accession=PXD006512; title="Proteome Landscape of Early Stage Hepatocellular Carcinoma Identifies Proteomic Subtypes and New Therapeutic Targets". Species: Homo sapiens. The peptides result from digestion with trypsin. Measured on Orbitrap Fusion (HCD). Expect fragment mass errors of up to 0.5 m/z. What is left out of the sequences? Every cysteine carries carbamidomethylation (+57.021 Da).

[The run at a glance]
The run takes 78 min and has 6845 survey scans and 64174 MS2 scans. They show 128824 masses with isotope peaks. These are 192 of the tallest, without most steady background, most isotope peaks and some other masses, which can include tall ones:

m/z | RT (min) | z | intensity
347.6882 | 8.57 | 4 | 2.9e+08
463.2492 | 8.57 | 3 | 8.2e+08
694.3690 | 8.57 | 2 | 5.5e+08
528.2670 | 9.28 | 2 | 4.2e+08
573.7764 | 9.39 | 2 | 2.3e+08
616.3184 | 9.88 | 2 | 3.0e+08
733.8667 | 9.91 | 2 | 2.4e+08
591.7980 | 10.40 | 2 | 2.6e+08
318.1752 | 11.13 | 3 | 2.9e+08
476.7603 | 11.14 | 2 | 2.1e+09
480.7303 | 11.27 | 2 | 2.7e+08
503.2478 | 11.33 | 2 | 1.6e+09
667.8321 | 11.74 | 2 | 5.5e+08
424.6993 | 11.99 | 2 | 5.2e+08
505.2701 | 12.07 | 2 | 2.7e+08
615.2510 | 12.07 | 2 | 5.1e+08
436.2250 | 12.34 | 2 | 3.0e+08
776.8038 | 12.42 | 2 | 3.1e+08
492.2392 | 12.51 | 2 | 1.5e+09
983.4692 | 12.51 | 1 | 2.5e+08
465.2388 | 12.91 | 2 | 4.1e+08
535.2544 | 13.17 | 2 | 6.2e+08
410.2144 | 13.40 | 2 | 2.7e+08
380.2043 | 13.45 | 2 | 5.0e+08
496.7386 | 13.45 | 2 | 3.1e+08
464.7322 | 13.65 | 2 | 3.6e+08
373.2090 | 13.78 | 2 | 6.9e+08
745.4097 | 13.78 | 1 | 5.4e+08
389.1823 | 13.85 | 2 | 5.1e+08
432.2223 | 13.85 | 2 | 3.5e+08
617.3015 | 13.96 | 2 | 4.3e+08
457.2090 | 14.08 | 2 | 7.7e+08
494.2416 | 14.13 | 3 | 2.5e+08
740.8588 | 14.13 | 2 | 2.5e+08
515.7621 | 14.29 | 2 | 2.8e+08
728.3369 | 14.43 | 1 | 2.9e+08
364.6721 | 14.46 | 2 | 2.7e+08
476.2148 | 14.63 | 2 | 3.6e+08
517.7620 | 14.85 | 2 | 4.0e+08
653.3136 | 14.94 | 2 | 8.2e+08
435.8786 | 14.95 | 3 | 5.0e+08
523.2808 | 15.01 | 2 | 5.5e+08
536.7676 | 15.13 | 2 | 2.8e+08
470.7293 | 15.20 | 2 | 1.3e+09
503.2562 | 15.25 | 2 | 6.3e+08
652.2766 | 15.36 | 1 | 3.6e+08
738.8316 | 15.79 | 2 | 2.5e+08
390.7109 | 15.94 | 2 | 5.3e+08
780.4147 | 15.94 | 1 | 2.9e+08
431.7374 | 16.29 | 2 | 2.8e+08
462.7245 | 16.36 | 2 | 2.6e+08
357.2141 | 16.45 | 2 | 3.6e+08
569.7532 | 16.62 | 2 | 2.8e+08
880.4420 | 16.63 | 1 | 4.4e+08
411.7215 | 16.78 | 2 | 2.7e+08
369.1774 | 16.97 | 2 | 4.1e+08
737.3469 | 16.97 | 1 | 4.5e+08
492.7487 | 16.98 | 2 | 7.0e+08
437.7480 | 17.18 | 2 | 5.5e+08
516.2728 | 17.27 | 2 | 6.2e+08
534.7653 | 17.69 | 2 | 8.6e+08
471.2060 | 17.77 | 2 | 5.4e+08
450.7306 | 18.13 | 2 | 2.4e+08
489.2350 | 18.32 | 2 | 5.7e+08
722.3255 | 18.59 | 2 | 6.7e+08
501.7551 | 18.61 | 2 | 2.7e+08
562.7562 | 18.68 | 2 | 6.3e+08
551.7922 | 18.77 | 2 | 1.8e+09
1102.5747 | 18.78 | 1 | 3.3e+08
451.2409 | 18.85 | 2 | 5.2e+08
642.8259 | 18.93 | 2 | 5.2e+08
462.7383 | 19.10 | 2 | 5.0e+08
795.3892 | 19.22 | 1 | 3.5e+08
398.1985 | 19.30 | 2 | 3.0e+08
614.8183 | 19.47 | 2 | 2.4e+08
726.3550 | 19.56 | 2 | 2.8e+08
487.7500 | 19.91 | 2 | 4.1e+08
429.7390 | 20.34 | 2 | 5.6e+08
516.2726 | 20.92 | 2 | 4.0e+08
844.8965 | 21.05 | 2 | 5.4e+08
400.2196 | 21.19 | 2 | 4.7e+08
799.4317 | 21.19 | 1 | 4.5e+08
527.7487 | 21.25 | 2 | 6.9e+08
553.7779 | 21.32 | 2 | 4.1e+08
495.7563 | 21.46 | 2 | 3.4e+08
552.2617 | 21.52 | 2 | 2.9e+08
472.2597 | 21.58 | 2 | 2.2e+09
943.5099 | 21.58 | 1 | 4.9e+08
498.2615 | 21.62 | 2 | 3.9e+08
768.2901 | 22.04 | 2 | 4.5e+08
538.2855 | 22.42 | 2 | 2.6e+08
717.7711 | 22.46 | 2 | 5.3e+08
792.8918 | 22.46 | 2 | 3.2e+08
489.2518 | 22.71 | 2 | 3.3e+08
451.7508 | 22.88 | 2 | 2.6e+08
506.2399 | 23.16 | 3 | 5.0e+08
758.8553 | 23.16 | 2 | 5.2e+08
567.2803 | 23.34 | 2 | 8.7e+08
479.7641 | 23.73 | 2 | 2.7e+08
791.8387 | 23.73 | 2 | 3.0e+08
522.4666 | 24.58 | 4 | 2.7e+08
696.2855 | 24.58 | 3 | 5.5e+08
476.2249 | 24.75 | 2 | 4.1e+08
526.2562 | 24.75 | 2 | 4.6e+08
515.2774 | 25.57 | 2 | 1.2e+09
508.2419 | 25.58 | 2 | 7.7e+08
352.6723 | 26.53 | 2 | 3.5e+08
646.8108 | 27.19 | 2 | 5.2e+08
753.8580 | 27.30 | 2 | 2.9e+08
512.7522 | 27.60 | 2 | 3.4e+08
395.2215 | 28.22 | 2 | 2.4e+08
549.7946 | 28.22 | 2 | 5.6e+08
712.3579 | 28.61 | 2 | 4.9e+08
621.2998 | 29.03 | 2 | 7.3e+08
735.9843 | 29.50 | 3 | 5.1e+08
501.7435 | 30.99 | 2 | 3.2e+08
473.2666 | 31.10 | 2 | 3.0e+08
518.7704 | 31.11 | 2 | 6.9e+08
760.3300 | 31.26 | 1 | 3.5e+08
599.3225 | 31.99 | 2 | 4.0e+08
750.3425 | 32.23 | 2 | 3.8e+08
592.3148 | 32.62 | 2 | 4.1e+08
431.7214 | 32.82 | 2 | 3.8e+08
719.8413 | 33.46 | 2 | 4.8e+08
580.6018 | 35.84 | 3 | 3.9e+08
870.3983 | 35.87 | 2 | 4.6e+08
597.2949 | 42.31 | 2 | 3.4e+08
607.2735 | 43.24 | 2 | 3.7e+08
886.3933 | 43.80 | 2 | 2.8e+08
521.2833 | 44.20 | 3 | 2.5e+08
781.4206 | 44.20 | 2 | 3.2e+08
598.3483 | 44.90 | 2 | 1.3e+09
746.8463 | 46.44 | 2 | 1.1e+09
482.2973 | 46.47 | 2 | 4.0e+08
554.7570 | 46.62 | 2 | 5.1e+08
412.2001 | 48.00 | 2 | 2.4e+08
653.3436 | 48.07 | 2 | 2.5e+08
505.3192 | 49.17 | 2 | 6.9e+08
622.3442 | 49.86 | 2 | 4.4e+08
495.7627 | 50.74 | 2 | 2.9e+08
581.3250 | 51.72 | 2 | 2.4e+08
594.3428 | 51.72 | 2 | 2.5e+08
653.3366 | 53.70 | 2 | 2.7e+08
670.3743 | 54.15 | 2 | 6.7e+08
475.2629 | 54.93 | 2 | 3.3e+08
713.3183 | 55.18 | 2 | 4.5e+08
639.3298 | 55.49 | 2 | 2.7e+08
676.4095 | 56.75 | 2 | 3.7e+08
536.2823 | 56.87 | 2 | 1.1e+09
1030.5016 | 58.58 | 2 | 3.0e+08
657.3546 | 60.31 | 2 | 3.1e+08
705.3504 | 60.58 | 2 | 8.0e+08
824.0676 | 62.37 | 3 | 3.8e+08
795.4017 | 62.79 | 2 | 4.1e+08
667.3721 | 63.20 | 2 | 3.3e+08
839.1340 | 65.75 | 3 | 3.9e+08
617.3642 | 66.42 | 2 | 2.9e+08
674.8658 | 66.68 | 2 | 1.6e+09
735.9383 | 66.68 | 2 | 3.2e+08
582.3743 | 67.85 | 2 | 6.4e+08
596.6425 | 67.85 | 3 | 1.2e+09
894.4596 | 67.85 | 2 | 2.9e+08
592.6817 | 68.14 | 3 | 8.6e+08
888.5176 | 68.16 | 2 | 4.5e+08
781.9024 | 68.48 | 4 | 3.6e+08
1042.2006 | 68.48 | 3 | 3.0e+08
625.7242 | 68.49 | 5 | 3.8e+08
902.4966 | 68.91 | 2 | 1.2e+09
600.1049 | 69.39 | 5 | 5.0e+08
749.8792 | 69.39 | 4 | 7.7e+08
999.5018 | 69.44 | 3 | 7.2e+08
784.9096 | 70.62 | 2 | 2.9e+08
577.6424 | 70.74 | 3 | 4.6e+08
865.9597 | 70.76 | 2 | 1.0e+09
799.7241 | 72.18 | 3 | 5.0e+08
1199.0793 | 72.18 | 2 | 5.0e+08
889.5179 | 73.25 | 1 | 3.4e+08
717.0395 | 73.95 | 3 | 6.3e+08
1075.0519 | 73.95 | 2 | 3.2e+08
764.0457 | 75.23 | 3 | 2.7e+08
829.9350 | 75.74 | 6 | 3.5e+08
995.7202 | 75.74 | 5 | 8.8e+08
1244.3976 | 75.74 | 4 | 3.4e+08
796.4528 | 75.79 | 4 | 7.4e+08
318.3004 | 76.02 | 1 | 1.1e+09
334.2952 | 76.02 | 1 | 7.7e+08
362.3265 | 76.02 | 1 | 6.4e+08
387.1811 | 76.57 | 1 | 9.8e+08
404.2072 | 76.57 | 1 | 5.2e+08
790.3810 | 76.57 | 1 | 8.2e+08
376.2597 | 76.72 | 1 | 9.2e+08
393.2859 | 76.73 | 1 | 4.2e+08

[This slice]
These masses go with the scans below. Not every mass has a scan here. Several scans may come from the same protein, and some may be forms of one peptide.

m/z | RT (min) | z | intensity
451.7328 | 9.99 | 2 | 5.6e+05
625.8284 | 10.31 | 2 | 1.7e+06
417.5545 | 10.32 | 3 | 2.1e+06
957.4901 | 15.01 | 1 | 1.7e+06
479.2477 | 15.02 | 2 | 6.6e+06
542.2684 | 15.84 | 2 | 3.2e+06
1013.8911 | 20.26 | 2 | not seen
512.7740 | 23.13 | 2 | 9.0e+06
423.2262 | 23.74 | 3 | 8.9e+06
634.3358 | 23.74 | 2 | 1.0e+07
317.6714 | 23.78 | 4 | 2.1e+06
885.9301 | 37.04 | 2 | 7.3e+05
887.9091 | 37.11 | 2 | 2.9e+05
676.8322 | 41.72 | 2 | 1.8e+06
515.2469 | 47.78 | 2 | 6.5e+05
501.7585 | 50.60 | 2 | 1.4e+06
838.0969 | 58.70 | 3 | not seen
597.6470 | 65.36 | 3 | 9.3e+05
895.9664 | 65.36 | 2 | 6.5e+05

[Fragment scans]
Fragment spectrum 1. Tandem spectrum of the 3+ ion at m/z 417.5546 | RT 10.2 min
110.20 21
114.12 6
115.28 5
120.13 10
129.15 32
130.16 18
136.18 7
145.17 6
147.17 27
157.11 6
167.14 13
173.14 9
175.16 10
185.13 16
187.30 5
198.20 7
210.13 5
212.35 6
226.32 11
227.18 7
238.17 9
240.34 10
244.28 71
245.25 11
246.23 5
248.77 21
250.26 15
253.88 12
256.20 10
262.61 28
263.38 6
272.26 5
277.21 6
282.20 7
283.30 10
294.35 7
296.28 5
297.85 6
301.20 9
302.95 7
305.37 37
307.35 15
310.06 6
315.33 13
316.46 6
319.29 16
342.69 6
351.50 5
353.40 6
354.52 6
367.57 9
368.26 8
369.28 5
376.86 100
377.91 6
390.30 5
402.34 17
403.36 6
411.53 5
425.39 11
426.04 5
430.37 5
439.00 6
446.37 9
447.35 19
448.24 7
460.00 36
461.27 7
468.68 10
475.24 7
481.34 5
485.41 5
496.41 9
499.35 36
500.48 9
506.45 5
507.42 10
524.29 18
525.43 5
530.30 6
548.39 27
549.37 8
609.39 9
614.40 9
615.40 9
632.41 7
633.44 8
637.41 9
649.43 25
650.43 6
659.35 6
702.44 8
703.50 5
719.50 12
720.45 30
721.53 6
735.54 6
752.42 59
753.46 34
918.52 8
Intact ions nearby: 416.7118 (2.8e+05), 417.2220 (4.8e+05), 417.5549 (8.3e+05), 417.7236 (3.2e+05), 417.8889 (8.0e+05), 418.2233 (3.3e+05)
Candidate: HRETLDPSAPK, 99%
From: Cytochrome P450 2B6 (CYP2B6, P20813)
Annotated peaks:
b6^2: 376.86
y2: 244.28
b6: 752.42
b8-18^2: 460.00
y5: 499.35
b6 13C: 753.46
y1-18: 129.15
b4^2: 262.61
y1: 147.17
H immonium: 110.20
b4: 524.29
y4: 402.34
b5^2: 319.29
y5^2: 250.26
y3: 315.33
b7^2: 425.39
y5 13C: 500.48
b5: 637.41
y6: 614.40
b8-18: 918.52
b2: 294.35
b2-17: 277.21
y4 13C: 403.36
b4 13C: 525.43

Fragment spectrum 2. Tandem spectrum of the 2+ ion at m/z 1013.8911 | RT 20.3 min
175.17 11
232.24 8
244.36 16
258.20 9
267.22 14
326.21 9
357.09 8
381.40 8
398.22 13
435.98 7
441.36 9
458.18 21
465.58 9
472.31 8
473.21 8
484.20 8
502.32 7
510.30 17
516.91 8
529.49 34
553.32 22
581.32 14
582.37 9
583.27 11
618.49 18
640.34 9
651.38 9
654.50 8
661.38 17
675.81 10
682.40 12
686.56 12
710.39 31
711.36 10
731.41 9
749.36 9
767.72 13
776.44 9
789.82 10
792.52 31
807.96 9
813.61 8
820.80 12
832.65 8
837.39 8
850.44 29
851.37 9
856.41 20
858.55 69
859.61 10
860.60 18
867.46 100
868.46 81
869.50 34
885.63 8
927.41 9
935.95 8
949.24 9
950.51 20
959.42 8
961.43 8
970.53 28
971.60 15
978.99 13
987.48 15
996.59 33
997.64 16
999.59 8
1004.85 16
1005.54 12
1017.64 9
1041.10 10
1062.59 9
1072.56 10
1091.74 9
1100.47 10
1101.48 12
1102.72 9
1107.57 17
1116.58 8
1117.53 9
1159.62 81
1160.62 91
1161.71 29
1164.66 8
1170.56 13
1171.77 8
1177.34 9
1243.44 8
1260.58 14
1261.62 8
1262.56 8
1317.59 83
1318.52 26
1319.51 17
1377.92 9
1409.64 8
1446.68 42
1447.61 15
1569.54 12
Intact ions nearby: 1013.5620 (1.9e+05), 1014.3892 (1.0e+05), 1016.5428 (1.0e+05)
Candidate: AGEEGHEGCSYTMCPEGR, 99%
From: Tensin-2 (TNS2, Q63HR2)
Annotated peaks:
y11: 1317.59
y12: 1446.68
b7: 710.39
y13^2: 792.52
y7: 850.44
y11 13C: 1318.52
a6: 553.32
y4: 458.18
y5: 618.49
parent-18^2: 1004.85
y12 13C: 1447.61
b6: 581.32
y10: 1260.58
b14: 1569.54
a7: 682.40
y1: 175.17
y9: 1100.47
b7 13C: 711.36
b3: 258.20
y6 or b8-18: 749.36
b9: 927.41
y7 13C: 851.37
y6-18: 731.41
b13: 1409.64
y2: 232.24
y10 13C: 1261.62
y15^2: 885.63

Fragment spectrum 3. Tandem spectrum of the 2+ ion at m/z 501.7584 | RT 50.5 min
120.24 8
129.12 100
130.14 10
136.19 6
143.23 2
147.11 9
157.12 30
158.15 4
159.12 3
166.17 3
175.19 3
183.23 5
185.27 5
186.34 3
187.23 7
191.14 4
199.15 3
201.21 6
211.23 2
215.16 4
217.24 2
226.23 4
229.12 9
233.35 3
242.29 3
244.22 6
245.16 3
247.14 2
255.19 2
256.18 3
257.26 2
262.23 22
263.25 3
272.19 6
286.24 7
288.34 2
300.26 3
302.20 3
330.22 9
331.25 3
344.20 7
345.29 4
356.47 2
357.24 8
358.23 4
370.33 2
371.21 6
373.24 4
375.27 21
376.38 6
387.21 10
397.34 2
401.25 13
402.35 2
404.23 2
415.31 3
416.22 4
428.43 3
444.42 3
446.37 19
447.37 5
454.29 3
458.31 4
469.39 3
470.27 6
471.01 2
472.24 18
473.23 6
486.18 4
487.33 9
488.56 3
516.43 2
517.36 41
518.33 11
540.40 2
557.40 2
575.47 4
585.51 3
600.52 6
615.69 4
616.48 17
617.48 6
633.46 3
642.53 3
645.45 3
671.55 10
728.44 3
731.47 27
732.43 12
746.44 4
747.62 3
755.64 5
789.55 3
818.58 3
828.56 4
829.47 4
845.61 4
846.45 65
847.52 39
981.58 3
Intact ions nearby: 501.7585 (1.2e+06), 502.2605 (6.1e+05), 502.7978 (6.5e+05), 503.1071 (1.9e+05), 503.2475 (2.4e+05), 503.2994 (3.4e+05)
Candidate: EDLQAAVEK, 75%; none of these, 25%
From: Isoform 2 of Janus kinase and microtubule-interacting protein 1 (JAKMIP1, Q96N16-2) (or a close relative), if the peptide is right
Annotated peaks:
y1-18: 129.12
y5: 517.36
y3: 375.27
y4: 446.37
y5 13C: 518.33
a3: 330.22
y1: 147.11
y3-18: 357.24
y3 13C: 376.38
y4 13C: 447.37
b4: 486.18
y6: 645.45
b5: 557.40

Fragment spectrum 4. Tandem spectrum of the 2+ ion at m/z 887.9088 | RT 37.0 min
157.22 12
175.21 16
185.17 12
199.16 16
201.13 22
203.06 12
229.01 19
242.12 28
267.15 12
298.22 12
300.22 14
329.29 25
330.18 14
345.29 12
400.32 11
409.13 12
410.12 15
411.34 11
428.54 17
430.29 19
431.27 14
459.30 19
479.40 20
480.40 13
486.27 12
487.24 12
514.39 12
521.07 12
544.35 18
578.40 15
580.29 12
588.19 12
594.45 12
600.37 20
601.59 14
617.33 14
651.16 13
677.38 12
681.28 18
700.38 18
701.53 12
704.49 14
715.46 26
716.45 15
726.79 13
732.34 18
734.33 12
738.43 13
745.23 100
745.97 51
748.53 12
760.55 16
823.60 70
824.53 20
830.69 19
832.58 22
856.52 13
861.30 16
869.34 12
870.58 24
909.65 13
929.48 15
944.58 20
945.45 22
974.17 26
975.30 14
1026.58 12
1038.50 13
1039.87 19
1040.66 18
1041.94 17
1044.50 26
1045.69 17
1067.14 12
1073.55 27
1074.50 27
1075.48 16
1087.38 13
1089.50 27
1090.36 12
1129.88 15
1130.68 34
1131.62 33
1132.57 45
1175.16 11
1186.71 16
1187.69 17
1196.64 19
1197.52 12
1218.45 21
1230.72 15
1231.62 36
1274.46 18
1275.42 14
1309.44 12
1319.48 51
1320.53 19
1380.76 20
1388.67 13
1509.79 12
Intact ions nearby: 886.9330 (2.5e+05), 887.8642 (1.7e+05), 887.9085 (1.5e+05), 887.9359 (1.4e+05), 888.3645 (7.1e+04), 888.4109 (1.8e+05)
Candidate: ALDSNSLEN[Deamidated]DDLSAPGR, 85%; none of these, 15%
From: Leucine-rich repeat flightless-interacting protein 1 (LRRFIP1, Q32MZ4)
Annotated peaks:
y10: 1074.50
y7: 715.46
y3: 329.29
y9 or b9: 945.45
y6: 600.37
y12: 1274.46
y11: 1187.69
y10 13C: 1075.48
y1: 175.21
y7 13C: 716.45
y12 13C: 1275.42
b3: 300.22
y13: 1388.67
y14^2: 738.43
a2 or y1-18: 157.22
y11^2: 594.45
y5: 487.24
b2: 185.17
b6: 588.19
y4: 400.32

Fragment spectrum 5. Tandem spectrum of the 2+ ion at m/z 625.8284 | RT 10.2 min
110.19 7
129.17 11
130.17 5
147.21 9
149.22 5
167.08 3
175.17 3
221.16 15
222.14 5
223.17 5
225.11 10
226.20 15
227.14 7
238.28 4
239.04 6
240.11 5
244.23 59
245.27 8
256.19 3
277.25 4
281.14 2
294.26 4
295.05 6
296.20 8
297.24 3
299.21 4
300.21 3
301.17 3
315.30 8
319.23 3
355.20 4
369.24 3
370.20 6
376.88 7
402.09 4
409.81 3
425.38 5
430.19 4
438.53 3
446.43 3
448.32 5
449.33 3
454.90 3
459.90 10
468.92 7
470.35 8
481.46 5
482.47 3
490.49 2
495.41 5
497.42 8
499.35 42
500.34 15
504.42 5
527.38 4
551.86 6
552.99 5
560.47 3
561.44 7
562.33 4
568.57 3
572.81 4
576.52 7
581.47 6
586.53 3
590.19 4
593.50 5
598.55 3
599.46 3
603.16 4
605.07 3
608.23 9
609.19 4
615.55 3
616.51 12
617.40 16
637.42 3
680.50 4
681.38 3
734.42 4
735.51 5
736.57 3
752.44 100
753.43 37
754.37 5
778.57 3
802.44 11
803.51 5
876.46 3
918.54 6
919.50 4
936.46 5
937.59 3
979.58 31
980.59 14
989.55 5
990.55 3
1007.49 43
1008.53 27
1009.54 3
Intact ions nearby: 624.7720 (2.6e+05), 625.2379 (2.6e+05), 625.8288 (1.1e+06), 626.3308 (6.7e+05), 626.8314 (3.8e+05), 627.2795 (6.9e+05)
The same neutral mass as scan 1, in a different charge state and at about the same time. The peaks in common include scan 1's b2, b5, b6, y1, y2, y3 and y5.
Candidate: HRETLDPSAPK, 99%
From: Cytochrome P450 2B6 (CYP2B6, P20813)
Annotated peaks:
b6: 752.44
y2: 244.23
b9: 1007.49
y5: 499.35
b6 13C: 753.43
a9: 979.58
b9 13C: 1008.53
y5 13C: 500.34
y2-18: 226.20
y1-18: 129.17
b8-18^2: 459.90
y1: 147.21
y3: 315.30
b8-18: 918.54
b9-18: 989.55
b8: 936.46
b2-17: 277.25
b2: 294.26
b6-18: 734.42
b8 13C: 937.59
b5: 637.42

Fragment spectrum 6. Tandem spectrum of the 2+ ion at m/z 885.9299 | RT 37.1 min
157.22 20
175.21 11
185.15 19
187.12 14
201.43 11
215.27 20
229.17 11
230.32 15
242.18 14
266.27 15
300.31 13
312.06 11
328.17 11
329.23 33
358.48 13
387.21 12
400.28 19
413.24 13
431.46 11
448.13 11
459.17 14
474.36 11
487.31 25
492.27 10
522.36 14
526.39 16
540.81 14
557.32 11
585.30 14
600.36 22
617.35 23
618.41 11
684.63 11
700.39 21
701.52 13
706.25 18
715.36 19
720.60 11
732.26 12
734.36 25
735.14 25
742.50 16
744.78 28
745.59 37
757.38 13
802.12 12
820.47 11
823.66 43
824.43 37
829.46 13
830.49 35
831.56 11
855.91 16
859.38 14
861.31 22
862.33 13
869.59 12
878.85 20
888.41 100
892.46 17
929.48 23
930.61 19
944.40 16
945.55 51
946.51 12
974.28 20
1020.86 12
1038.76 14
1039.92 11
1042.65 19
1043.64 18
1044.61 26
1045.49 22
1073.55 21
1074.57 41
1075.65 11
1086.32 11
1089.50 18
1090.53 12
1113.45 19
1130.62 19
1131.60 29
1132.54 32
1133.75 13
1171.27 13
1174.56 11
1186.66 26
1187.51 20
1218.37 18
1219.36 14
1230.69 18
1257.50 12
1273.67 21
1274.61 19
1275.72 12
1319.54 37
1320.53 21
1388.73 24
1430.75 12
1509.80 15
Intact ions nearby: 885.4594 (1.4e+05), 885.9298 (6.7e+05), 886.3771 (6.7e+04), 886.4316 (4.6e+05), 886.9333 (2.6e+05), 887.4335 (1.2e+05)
Candidate: none found

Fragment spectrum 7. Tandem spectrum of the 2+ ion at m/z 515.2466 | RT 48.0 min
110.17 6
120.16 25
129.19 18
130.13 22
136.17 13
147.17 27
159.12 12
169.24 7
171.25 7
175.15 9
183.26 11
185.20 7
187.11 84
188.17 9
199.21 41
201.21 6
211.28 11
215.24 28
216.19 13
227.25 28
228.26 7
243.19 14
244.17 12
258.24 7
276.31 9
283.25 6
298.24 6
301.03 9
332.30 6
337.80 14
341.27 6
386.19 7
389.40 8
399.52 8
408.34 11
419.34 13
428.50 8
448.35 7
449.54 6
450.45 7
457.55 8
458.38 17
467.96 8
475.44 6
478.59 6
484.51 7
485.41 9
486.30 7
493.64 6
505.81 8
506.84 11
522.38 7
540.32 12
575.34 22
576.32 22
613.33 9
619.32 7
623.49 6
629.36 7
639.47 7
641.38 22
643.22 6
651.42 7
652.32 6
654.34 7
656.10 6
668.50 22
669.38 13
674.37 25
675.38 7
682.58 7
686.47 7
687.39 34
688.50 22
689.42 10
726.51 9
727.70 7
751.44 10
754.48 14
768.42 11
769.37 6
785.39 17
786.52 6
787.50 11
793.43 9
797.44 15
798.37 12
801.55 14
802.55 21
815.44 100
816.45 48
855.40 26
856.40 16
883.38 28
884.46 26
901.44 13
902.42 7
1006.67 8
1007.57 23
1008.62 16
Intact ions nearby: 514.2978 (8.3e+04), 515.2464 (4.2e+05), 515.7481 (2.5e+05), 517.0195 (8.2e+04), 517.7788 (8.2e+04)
Candidate: DVFQELEK with a sodium ion in place of a proton (+21.982 Da) (unlocalised), 90%
From: Kynureninase (KYNU, Q16719)
Annotated peaks:
y6: 815.44
a2: 187.11
y6 13C: 816.45
b7: 883.38
b2: 215.24
y1: 147.17
F immonium: 120.16
b5: 641.38
y1-17: 130.13
y5: 668.50
y1-18: 129.19
y6-18: 797.44
b6: 754.48
y4: 540.32
y6^2: 408.34
y2: 276.31
a5: 613.33
y3: 389.40
y2-18: 258.24
y4-18: 522.38
y5-17: 651.42

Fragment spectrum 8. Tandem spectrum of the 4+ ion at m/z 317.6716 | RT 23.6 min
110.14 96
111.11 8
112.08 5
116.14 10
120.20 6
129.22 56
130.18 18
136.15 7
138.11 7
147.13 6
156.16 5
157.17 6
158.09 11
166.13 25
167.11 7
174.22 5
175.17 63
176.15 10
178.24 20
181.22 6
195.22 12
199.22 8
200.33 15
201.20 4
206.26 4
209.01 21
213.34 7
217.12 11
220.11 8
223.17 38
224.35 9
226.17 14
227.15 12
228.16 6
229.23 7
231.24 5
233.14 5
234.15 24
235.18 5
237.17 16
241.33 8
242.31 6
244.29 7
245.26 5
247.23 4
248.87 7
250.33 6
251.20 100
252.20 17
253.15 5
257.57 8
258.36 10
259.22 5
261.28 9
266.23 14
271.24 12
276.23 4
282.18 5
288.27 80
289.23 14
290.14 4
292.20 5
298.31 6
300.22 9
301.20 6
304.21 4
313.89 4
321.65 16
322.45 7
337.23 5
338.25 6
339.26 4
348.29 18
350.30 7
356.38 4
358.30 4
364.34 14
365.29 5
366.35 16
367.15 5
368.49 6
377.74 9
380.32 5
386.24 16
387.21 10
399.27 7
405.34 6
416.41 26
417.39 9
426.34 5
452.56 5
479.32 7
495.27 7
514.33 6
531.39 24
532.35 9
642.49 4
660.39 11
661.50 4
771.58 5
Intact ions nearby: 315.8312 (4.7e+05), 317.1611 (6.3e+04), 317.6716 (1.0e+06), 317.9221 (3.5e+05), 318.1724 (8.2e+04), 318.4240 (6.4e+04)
Candidate: LHLDEEDKLR, 99%
From: Kynureninase (KYNU, Q16719)
Annotated peaks:
b2: 251.20
H immonium: 110.14
y2: 288.27
y1: 175.17
a2: 223.17
y3: 416.41
y4: 531.39
b3: 364.34
y4^2: 266.23
y2-17: 271.24
y5: 660.39
y4 13C: 532.35
y3 13C: 417.39
b4: 479.32
y1-18: 157.17
b3 13C: 365.29
y5 13C: 661.50

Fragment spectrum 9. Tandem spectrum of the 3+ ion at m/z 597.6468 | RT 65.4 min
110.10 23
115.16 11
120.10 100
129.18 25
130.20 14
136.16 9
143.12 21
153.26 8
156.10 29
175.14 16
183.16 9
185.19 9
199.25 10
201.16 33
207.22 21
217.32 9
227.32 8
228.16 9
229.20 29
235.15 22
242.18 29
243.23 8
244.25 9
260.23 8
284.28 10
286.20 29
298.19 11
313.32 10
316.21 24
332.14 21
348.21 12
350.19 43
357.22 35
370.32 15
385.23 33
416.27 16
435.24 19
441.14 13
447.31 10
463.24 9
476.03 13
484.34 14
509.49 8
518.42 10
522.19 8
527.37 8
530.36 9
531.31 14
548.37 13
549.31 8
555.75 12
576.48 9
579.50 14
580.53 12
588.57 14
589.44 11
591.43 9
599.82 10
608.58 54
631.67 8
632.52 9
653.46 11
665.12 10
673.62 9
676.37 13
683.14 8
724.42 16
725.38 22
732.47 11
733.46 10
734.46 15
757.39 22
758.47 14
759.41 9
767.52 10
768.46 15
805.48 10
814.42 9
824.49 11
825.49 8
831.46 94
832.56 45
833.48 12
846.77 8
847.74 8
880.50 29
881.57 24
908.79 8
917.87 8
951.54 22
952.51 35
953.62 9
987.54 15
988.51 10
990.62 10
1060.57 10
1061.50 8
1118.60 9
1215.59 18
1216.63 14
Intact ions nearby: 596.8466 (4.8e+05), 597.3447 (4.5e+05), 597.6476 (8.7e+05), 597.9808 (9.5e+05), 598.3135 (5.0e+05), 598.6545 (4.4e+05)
Candidate: FSDLLPMGVPHIVTQH, 99%
From: Cytochrome P450 2B6 (CYP2B6, P20813)
Annotated peaks:
F immonium: 120.10
y7: 831.46
y11^2: 608.58
y7 13C: 832.56
b3: 350.19
y3: 385.23
y1: 156.10
H immonium: 110.10
b2: 235.15
b3-18: 332.14
a4: 435.24
y11: 1215.59
y7^2: 416.27
y6: 734.46
y9: 987.54
y11 13C: 1216.63
y4: 484.34
a5: 548.37
y9 13C: 988.51
y2: 284.28
y12^2: 665.12
y7-17: 814.42
y10: 1118.60
b4: 463.24

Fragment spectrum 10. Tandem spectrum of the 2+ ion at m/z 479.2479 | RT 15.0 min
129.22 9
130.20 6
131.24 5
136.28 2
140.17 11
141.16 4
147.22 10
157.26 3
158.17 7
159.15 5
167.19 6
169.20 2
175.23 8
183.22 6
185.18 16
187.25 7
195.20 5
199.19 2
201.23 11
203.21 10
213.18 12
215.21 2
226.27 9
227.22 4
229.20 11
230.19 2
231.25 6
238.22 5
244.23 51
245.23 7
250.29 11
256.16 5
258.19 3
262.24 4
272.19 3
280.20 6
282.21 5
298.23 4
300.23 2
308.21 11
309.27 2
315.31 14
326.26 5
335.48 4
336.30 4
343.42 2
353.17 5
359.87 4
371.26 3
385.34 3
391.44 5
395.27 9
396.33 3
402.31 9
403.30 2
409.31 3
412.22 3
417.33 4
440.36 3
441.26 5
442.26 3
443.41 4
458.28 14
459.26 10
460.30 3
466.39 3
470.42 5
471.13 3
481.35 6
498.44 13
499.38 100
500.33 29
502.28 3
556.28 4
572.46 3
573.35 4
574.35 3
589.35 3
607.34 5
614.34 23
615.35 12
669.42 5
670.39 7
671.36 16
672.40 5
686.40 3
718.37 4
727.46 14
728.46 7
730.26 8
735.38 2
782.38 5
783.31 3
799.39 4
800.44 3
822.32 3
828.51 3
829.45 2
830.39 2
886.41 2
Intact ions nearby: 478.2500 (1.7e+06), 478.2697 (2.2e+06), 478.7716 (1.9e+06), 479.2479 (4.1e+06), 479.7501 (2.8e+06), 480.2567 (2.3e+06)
Against scan 1, the neutral mass is about 293.16 Da lighter. The peaks in common include that scan's y1, y2, y3, y4, y5, y5^2 and y6. Moved by the same mass: scan 1's b4 to 231.25 (b2 here).
Candidate: ETLDPSAPK, 99%
From: Cytochrome P450 2B6 (CYP2B6, P20813)
Annotated peaks:
y5: 499.38
y2: 244.23
y5 13C: 500.33
y6: 614.34
y7: 727.46
y3: 315.31
b2-18: 213.18
y6 13C: 615.35
y5^2: 250.29
a2: 203.21
y1: 147.22
y1-18: 129.22
y2-18: 226.27
y4: 402.31
y7 13C: 728.46
y5-18: 481.35
b2: 231.25
b4-18: 441.26
b3-18: 326.26
b5: 556.28
y3-17: 298.23
y8: 828.51
y4 13C: 403.30

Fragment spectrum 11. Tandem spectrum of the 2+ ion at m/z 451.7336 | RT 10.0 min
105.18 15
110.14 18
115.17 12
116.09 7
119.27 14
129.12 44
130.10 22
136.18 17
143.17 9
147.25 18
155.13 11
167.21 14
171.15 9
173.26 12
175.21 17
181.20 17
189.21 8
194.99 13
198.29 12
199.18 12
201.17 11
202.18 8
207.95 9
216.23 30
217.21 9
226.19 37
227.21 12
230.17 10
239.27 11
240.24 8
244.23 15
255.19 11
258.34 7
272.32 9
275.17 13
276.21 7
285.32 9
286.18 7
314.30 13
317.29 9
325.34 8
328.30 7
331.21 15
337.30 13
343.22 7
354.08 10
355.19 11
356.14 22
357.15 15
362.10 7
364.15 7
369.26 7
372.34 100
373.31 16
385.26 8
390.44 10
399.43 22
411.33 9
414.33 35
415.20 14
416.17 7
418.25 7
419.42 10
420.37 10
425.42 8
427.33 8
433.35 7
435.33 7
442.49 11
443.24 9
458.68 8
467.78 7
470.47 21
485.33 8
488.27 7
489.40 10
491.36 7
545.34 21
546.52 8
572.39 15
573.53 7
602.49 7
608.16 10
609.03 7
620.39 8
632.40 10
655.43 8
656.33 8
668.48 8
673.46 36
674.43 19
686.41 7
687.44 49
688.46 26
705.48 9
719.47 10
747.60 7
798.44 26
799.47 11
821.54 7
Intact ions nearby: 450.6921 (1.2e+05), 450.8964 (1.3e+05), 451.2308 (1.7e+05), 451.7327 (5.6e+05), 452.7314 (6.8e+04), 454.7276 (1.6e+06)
Candidate: SQDSLPQK, 90%
From: Alpha-mannosidase 2 (MAN2A1, Q16706)
Annotated peaks:
y3: 372.34
y6: 687.44
y1-18: 129.12
b2: 216.23
y6 13C: 688.46
y7-17: 798.44
y1: 147.25
y3 13C: 373.31
y5: 572.39
b3: 331.21
y2: 275.17
y7-17 13C: 799.47
y4: 485.33
b4: 418.25
y5 13C: 573.53

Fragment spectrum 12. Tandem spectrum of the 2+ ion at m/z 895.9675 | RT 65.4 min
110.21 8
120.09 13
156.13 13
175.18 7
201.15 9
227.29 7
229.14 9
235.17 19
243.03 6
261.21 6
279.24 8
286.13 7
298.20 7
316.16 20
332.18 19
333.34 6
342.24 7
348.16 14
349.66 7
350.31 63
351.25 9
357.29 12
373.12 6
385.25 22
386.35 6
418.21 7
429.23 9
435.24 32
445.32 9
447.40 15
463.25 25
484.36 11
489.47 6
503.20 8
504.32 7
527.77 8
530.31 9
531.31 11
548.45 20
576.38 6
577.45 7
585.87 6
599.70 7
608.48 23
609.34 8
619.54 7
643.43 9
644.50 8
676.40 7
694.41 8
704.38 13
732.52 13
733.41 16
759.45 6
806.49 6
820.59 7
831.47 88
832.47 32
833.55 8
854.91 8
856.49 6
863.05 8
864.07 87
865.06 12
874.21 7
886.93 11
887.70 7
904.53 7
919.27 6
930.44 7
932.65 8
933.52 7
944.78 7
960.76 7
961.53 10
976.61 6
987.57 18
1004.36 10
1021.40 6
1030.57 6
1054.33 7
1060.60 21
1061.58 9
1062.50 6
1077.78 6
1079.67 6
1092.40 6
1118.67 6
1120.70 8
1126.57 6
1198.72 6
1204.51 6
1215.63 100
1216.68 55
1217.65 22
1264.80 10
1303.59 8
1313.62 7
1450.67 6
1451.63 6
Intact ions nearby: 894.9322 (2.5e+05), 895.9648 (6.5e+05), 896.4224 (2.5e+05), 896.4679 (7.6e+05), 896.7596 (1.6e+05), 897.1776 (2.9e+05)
The same neutral mass as scan 9, at another charge and at about the same time. The peaks in common include scan 9's y1, y3, y4, y7, y9, y10, y11 and y11^2.
Candidate: FSDLLPMGVPHIVTQH, 98%
From: Cytochrome P450 2B6 (CYP2B6, P20813)
Annotated peaks:
y11: 1215.63
y7: 831.47
b3: 350.31
y11 13C: 1216.68
y7 13C: 832.47
a4: 435.24
b4: 463.25
y11^2: 608.48
y3: 385.25
b2: 235.17
b3-18: 332.18
y9: 987.57
y1: 156.13
y4: 484.36
parent-18^2: 886.93
b4-18: 445.32
b3 13C: 351.25
H immonium: 110.21
b5: 576.38
y11-17: 1198.72
y3 13C: 386.35
y10: 1118.67

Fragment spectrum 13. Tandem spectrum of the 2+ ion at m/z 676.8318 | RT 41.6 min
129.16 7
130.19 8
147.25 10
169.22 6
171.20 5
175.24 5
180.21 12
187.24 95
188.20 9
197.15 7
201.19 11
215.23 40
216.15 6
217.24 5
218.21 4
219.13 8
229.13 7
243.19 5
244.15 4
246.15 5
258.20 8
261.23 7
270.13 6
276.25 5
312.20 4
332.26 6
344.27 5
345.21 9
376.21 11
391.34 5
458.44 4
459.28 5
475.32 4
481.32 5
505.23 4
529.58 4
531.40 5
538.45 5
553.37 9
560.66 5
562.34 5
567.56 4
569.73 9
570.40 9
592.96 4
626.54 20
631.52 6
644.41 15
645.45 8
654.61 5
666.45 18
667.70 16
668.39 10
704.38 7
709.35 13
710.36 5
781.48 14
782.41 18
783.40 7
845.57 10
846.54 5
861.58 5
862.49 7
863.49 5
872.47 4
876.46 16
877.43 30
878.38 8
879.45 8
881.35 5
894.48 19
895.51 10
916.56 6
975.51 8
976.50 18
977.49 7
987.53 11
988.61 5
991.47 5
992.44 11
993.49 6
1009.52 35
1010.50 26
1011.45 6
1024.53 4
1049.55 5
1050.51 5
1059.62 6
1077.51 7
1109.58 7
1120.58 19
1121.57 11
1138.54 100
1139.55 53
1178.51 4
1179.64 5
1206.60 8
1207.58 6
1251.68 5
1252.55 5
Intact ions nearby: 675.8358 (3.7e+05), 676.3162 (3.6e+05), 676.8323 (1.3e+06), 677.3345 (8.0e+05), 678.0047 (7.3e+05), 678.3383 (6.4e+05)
Candidate: TLEDIDLGPTEK plus a sodium ion in place of a proton (+21.982 Da), site not determined, 90%
From: Citramalyl-CoA lyase, mitochondrial (CLYBL, Q8N0X4)
Annotated peaks:
y10: 1138.54
a2: 187.24
y10 13C: 1139.55
b2: 215.23
y9: 1009.52
y8-17: 877.43
y9 13C: 1010.50
y11^2: 626.54
y10-18: 1120.58
y8: 894.48
b9: 976.50
parent-18^2: 667.70
y8-18: 876.46
y6: 644.41
y7: 781.48
b6: 709.35
y9-17: 992.44
y1: 147.25
y8 13C: 895.51
y10^2: 569.73
y6 13C: 645.45
y8-17 13C: 878.38
y2-18: 258.20
y1-17: 130.19
b8: 879.45
b11: 1206.60
b9 13C: 977.49
b2-18: 197.15
b10: 1077.51
y1-18: 129.16
b10-18: 1059.62
b11 13C: 1207.58
y9-17 13C: 993.49
y11: 1251.68
b3: 344.27
y2: 276.25
a10: 1049.55
y11 13C: 1252.55
y9-18: 991.47
y5: 531.40
b4: 459.28
b6 13C: 710.36

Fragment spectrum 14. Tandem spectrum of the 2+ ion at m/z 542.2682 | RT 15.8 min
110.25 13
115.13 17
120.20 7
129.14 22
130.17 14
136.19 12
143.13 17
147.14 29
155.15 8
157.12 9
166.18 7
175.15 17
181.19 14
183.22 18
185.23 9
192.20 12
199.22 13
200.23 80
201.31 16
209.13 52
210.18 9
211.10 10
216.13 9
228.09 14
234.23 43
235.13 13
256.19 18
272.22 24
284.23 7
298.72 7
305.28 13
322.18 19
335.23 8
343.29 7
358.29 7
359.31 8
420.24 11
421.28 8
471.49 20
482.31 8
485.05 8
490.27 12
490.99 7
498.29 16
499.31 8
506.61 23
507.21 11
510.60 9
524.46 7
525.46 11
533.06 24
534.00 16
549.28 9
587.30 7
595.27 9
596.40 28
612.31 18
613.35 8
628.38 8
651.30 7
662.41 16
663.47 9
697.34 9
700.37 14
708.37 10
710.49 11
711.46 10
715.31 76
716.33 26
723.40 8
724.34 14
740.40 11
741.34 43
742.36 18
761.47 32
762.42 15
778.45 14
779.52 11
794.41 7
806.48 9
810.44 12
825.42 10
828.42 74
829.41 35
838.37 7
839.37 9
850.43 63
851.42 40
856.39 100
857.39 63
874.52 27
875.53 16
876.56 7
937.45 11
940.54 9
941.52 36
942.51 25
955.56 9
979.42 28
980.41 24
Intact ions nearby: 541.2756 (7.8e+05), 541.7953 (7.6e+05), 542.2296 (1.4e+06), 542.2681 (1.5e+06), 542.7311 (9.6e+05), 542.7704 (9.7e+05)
Candidate: AAIISAEGDSK + a sodium ion in place of a proton (+21.982 Da) (site open), 90%
From: Prohibitin 1 (PHB1, P35232)
Annotated peaks:
y7: 715.31
y8: 828.42
b9: 850.43
y2: 234.23
b9 13C: 851.42
y9: 941.52
y8 13C: 829.41
y1: 147.14
y7 13C: 716.33
y9 13C: 942.51
y1-18: 129.14
y9^2: 471.49
b3: 256.19
b2: 143.13
a2: 115.13
y8-18: 810.44
b10: 937.45
y2-18: 216.13
y7-18: 697.34
y6: 628.38
y7^2: 358.29

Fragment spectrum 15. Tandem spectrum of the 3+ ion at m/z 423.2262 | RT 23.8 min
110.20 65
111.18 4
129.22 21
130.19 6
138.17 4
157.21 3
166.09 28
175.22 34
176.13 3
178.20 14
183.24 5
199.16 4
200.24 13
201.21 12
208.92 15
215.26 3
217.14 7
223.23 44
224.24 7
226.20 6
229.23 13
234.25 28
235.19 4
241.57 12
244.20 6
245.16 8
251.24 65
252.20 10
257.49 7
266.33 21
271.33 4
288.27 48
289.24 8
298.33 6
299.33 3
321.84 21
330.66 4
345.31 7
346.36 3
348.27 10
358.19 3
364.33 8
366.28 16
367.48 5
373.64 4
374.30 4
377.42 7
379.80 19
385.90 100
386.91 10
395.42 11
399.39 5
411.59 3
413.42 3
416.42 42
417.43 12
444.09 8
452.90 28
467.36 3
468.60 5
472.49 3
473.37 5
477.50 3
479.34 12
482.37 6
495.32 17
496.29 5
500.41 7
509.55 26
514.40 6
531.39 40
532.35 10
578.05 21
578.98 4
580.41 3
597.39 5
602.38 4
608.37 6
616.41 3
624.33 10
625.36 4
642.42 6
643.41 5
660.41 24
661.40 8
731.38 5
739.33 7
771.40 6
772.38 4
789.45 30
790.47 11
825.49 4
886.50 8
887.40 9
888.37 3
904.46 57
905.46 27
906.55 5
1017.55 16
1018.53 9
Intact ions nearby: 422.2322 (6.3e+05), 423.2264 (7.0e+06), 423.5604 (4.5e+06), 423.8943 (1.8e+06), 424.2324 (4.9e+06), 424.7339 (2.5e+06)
The same neutral mass as scan 8, at another charge and at about the same time. Recurring here: scan 8's b3, b4, y1, y2, y3, y4, y4^2 and y5.
Candidate: LHLDEEDKLR, 99%
From: Kynureninase (KYNU, Q16719)
Annotated peaks:
y9^3: 385.90
H immonium: 110.20
b2: 251.24
y7: 904.46
y2: 288.27
a2: 223.23
y3: 416.42
y4: 531.39
y1: 175.22
y6: 789.45
y7^2: 452.90
y7 13C: 905.46
y8^2: 509.55
y5: 660.41
y4^2: 266.33
y9^2: 578.05
y8: 1017.55
y3^2: 208.92
y3 13C: 417.43
b4: 479.34
y6^2: 395.42
y6 13C: 790.47
y4 13C: 532.35
y8 13C: 1018.53
y5 13C: 661.40
b3: 364.33
y7-18: 886.50
b5: 608.37
y4-17: 514.40
y5-18: 642.42
y1-18: 157.21

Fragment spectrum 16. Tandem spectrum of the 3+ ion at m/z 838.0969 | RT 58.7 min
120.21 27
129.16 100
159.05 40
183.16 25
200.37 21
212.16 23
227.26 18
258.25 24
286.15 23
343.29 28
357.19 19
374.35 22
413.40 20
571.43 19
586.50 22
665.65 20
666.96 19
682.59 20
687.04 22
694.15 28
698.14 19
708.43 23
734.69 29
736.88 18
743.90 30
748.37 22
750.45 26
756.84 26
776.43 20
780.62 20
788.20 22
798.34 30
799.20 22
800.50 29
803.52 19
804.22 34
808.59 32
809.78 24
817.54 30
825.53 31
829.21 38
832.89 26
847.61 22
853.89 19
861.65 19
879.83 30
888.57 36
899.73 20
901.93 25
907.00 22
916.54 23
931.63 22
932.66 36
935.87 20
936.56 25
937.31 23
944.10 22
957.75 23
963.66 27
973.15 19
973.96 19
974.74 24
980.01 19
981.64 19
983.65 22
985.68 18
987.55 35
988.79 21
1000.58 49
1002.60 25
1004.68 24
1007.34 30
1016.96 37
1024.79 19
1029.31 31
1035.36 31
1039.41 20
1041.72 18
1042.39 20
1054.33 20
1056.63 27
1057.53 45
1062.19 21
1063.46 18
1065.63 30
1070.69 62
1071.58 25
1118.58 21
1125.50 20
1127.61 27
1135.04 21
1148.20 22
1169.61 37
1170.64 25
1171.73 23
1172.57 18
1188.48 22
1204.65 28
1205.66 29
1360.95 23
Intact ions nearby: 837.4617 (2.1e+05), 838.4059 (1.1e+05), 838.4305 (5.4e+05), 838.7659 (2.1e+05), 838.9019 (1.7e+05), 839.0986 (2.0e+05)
Candidate: not identified

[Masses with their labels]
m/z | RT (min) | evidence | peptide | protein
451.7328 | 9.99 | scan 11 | SQDSLPQK | MAN2A1
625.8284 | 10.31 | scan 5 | HRETLDPSAPK | CYP2B6
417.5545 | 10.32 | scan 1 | HRETLDPSAPK | CYP2B6
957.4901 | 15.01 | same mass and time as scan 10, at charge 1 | ETLDPSAPK | CYP2B6
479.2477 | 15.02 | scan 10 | ETLDPSAPK | CYP2B6
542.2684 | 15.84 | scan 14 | AAIISAEGDSK plus a sodium ion in place of a proton (+21.982 Da), site not determined | PHB1
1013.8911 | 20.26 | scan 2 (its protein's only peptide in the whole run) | AGEEGHEGCSYTMCPEGR | TNS2 (rests on one peptide)
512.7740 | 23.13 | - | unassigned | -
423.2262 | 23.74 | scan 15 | LHLDEEDKLR | KYNU
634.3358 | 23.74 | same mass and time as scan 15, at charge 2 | LHLDEEDKLR | KYNU
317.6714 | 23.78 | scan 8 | LHLDEEDKLR | KYNU
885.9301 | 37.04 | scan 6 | unassigned | -
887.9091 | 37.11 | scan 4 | ALDSNSLEN[Deamidated]DDLSAPGR | LRRFIP1
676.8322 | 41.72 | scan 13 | TLEDIDLGPTEK and a sodium ion in place of a proton (+21.982 Da), position not fixed by the fragments | CLYBL
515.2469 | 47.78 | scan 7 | DVFQELEK + a sodium ion in place of a proton (+21.982 Da) (site open) | KYNU
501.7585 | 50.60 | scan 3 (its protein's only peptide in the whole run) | EDLQAAVEK (uncertain) | JAKMIP1 (or a close relative), if the peptide is right (rests on one peptide)
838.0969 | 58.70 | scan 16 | unassigned | -
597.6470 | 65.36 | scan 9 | FSDLLPMGVPHIVTQH | CYP2B6
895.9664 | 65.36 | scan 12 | FSDLLPMGVPHIVTQH | CYP2B6

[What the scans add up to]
- Scans 1, 5, 9, 10 and 12: 3 peptides of Cytochrome P450 2B6 (CYP2B6, P20813). These scans cover residues 252-262 and 359-374 of its 491 residues.
- Scans 7, 8 and 15: 2 peptides of Kynureninase (KYNU, Q16719). These scans cover residues 31-40 and 413-420 of its 465 residues.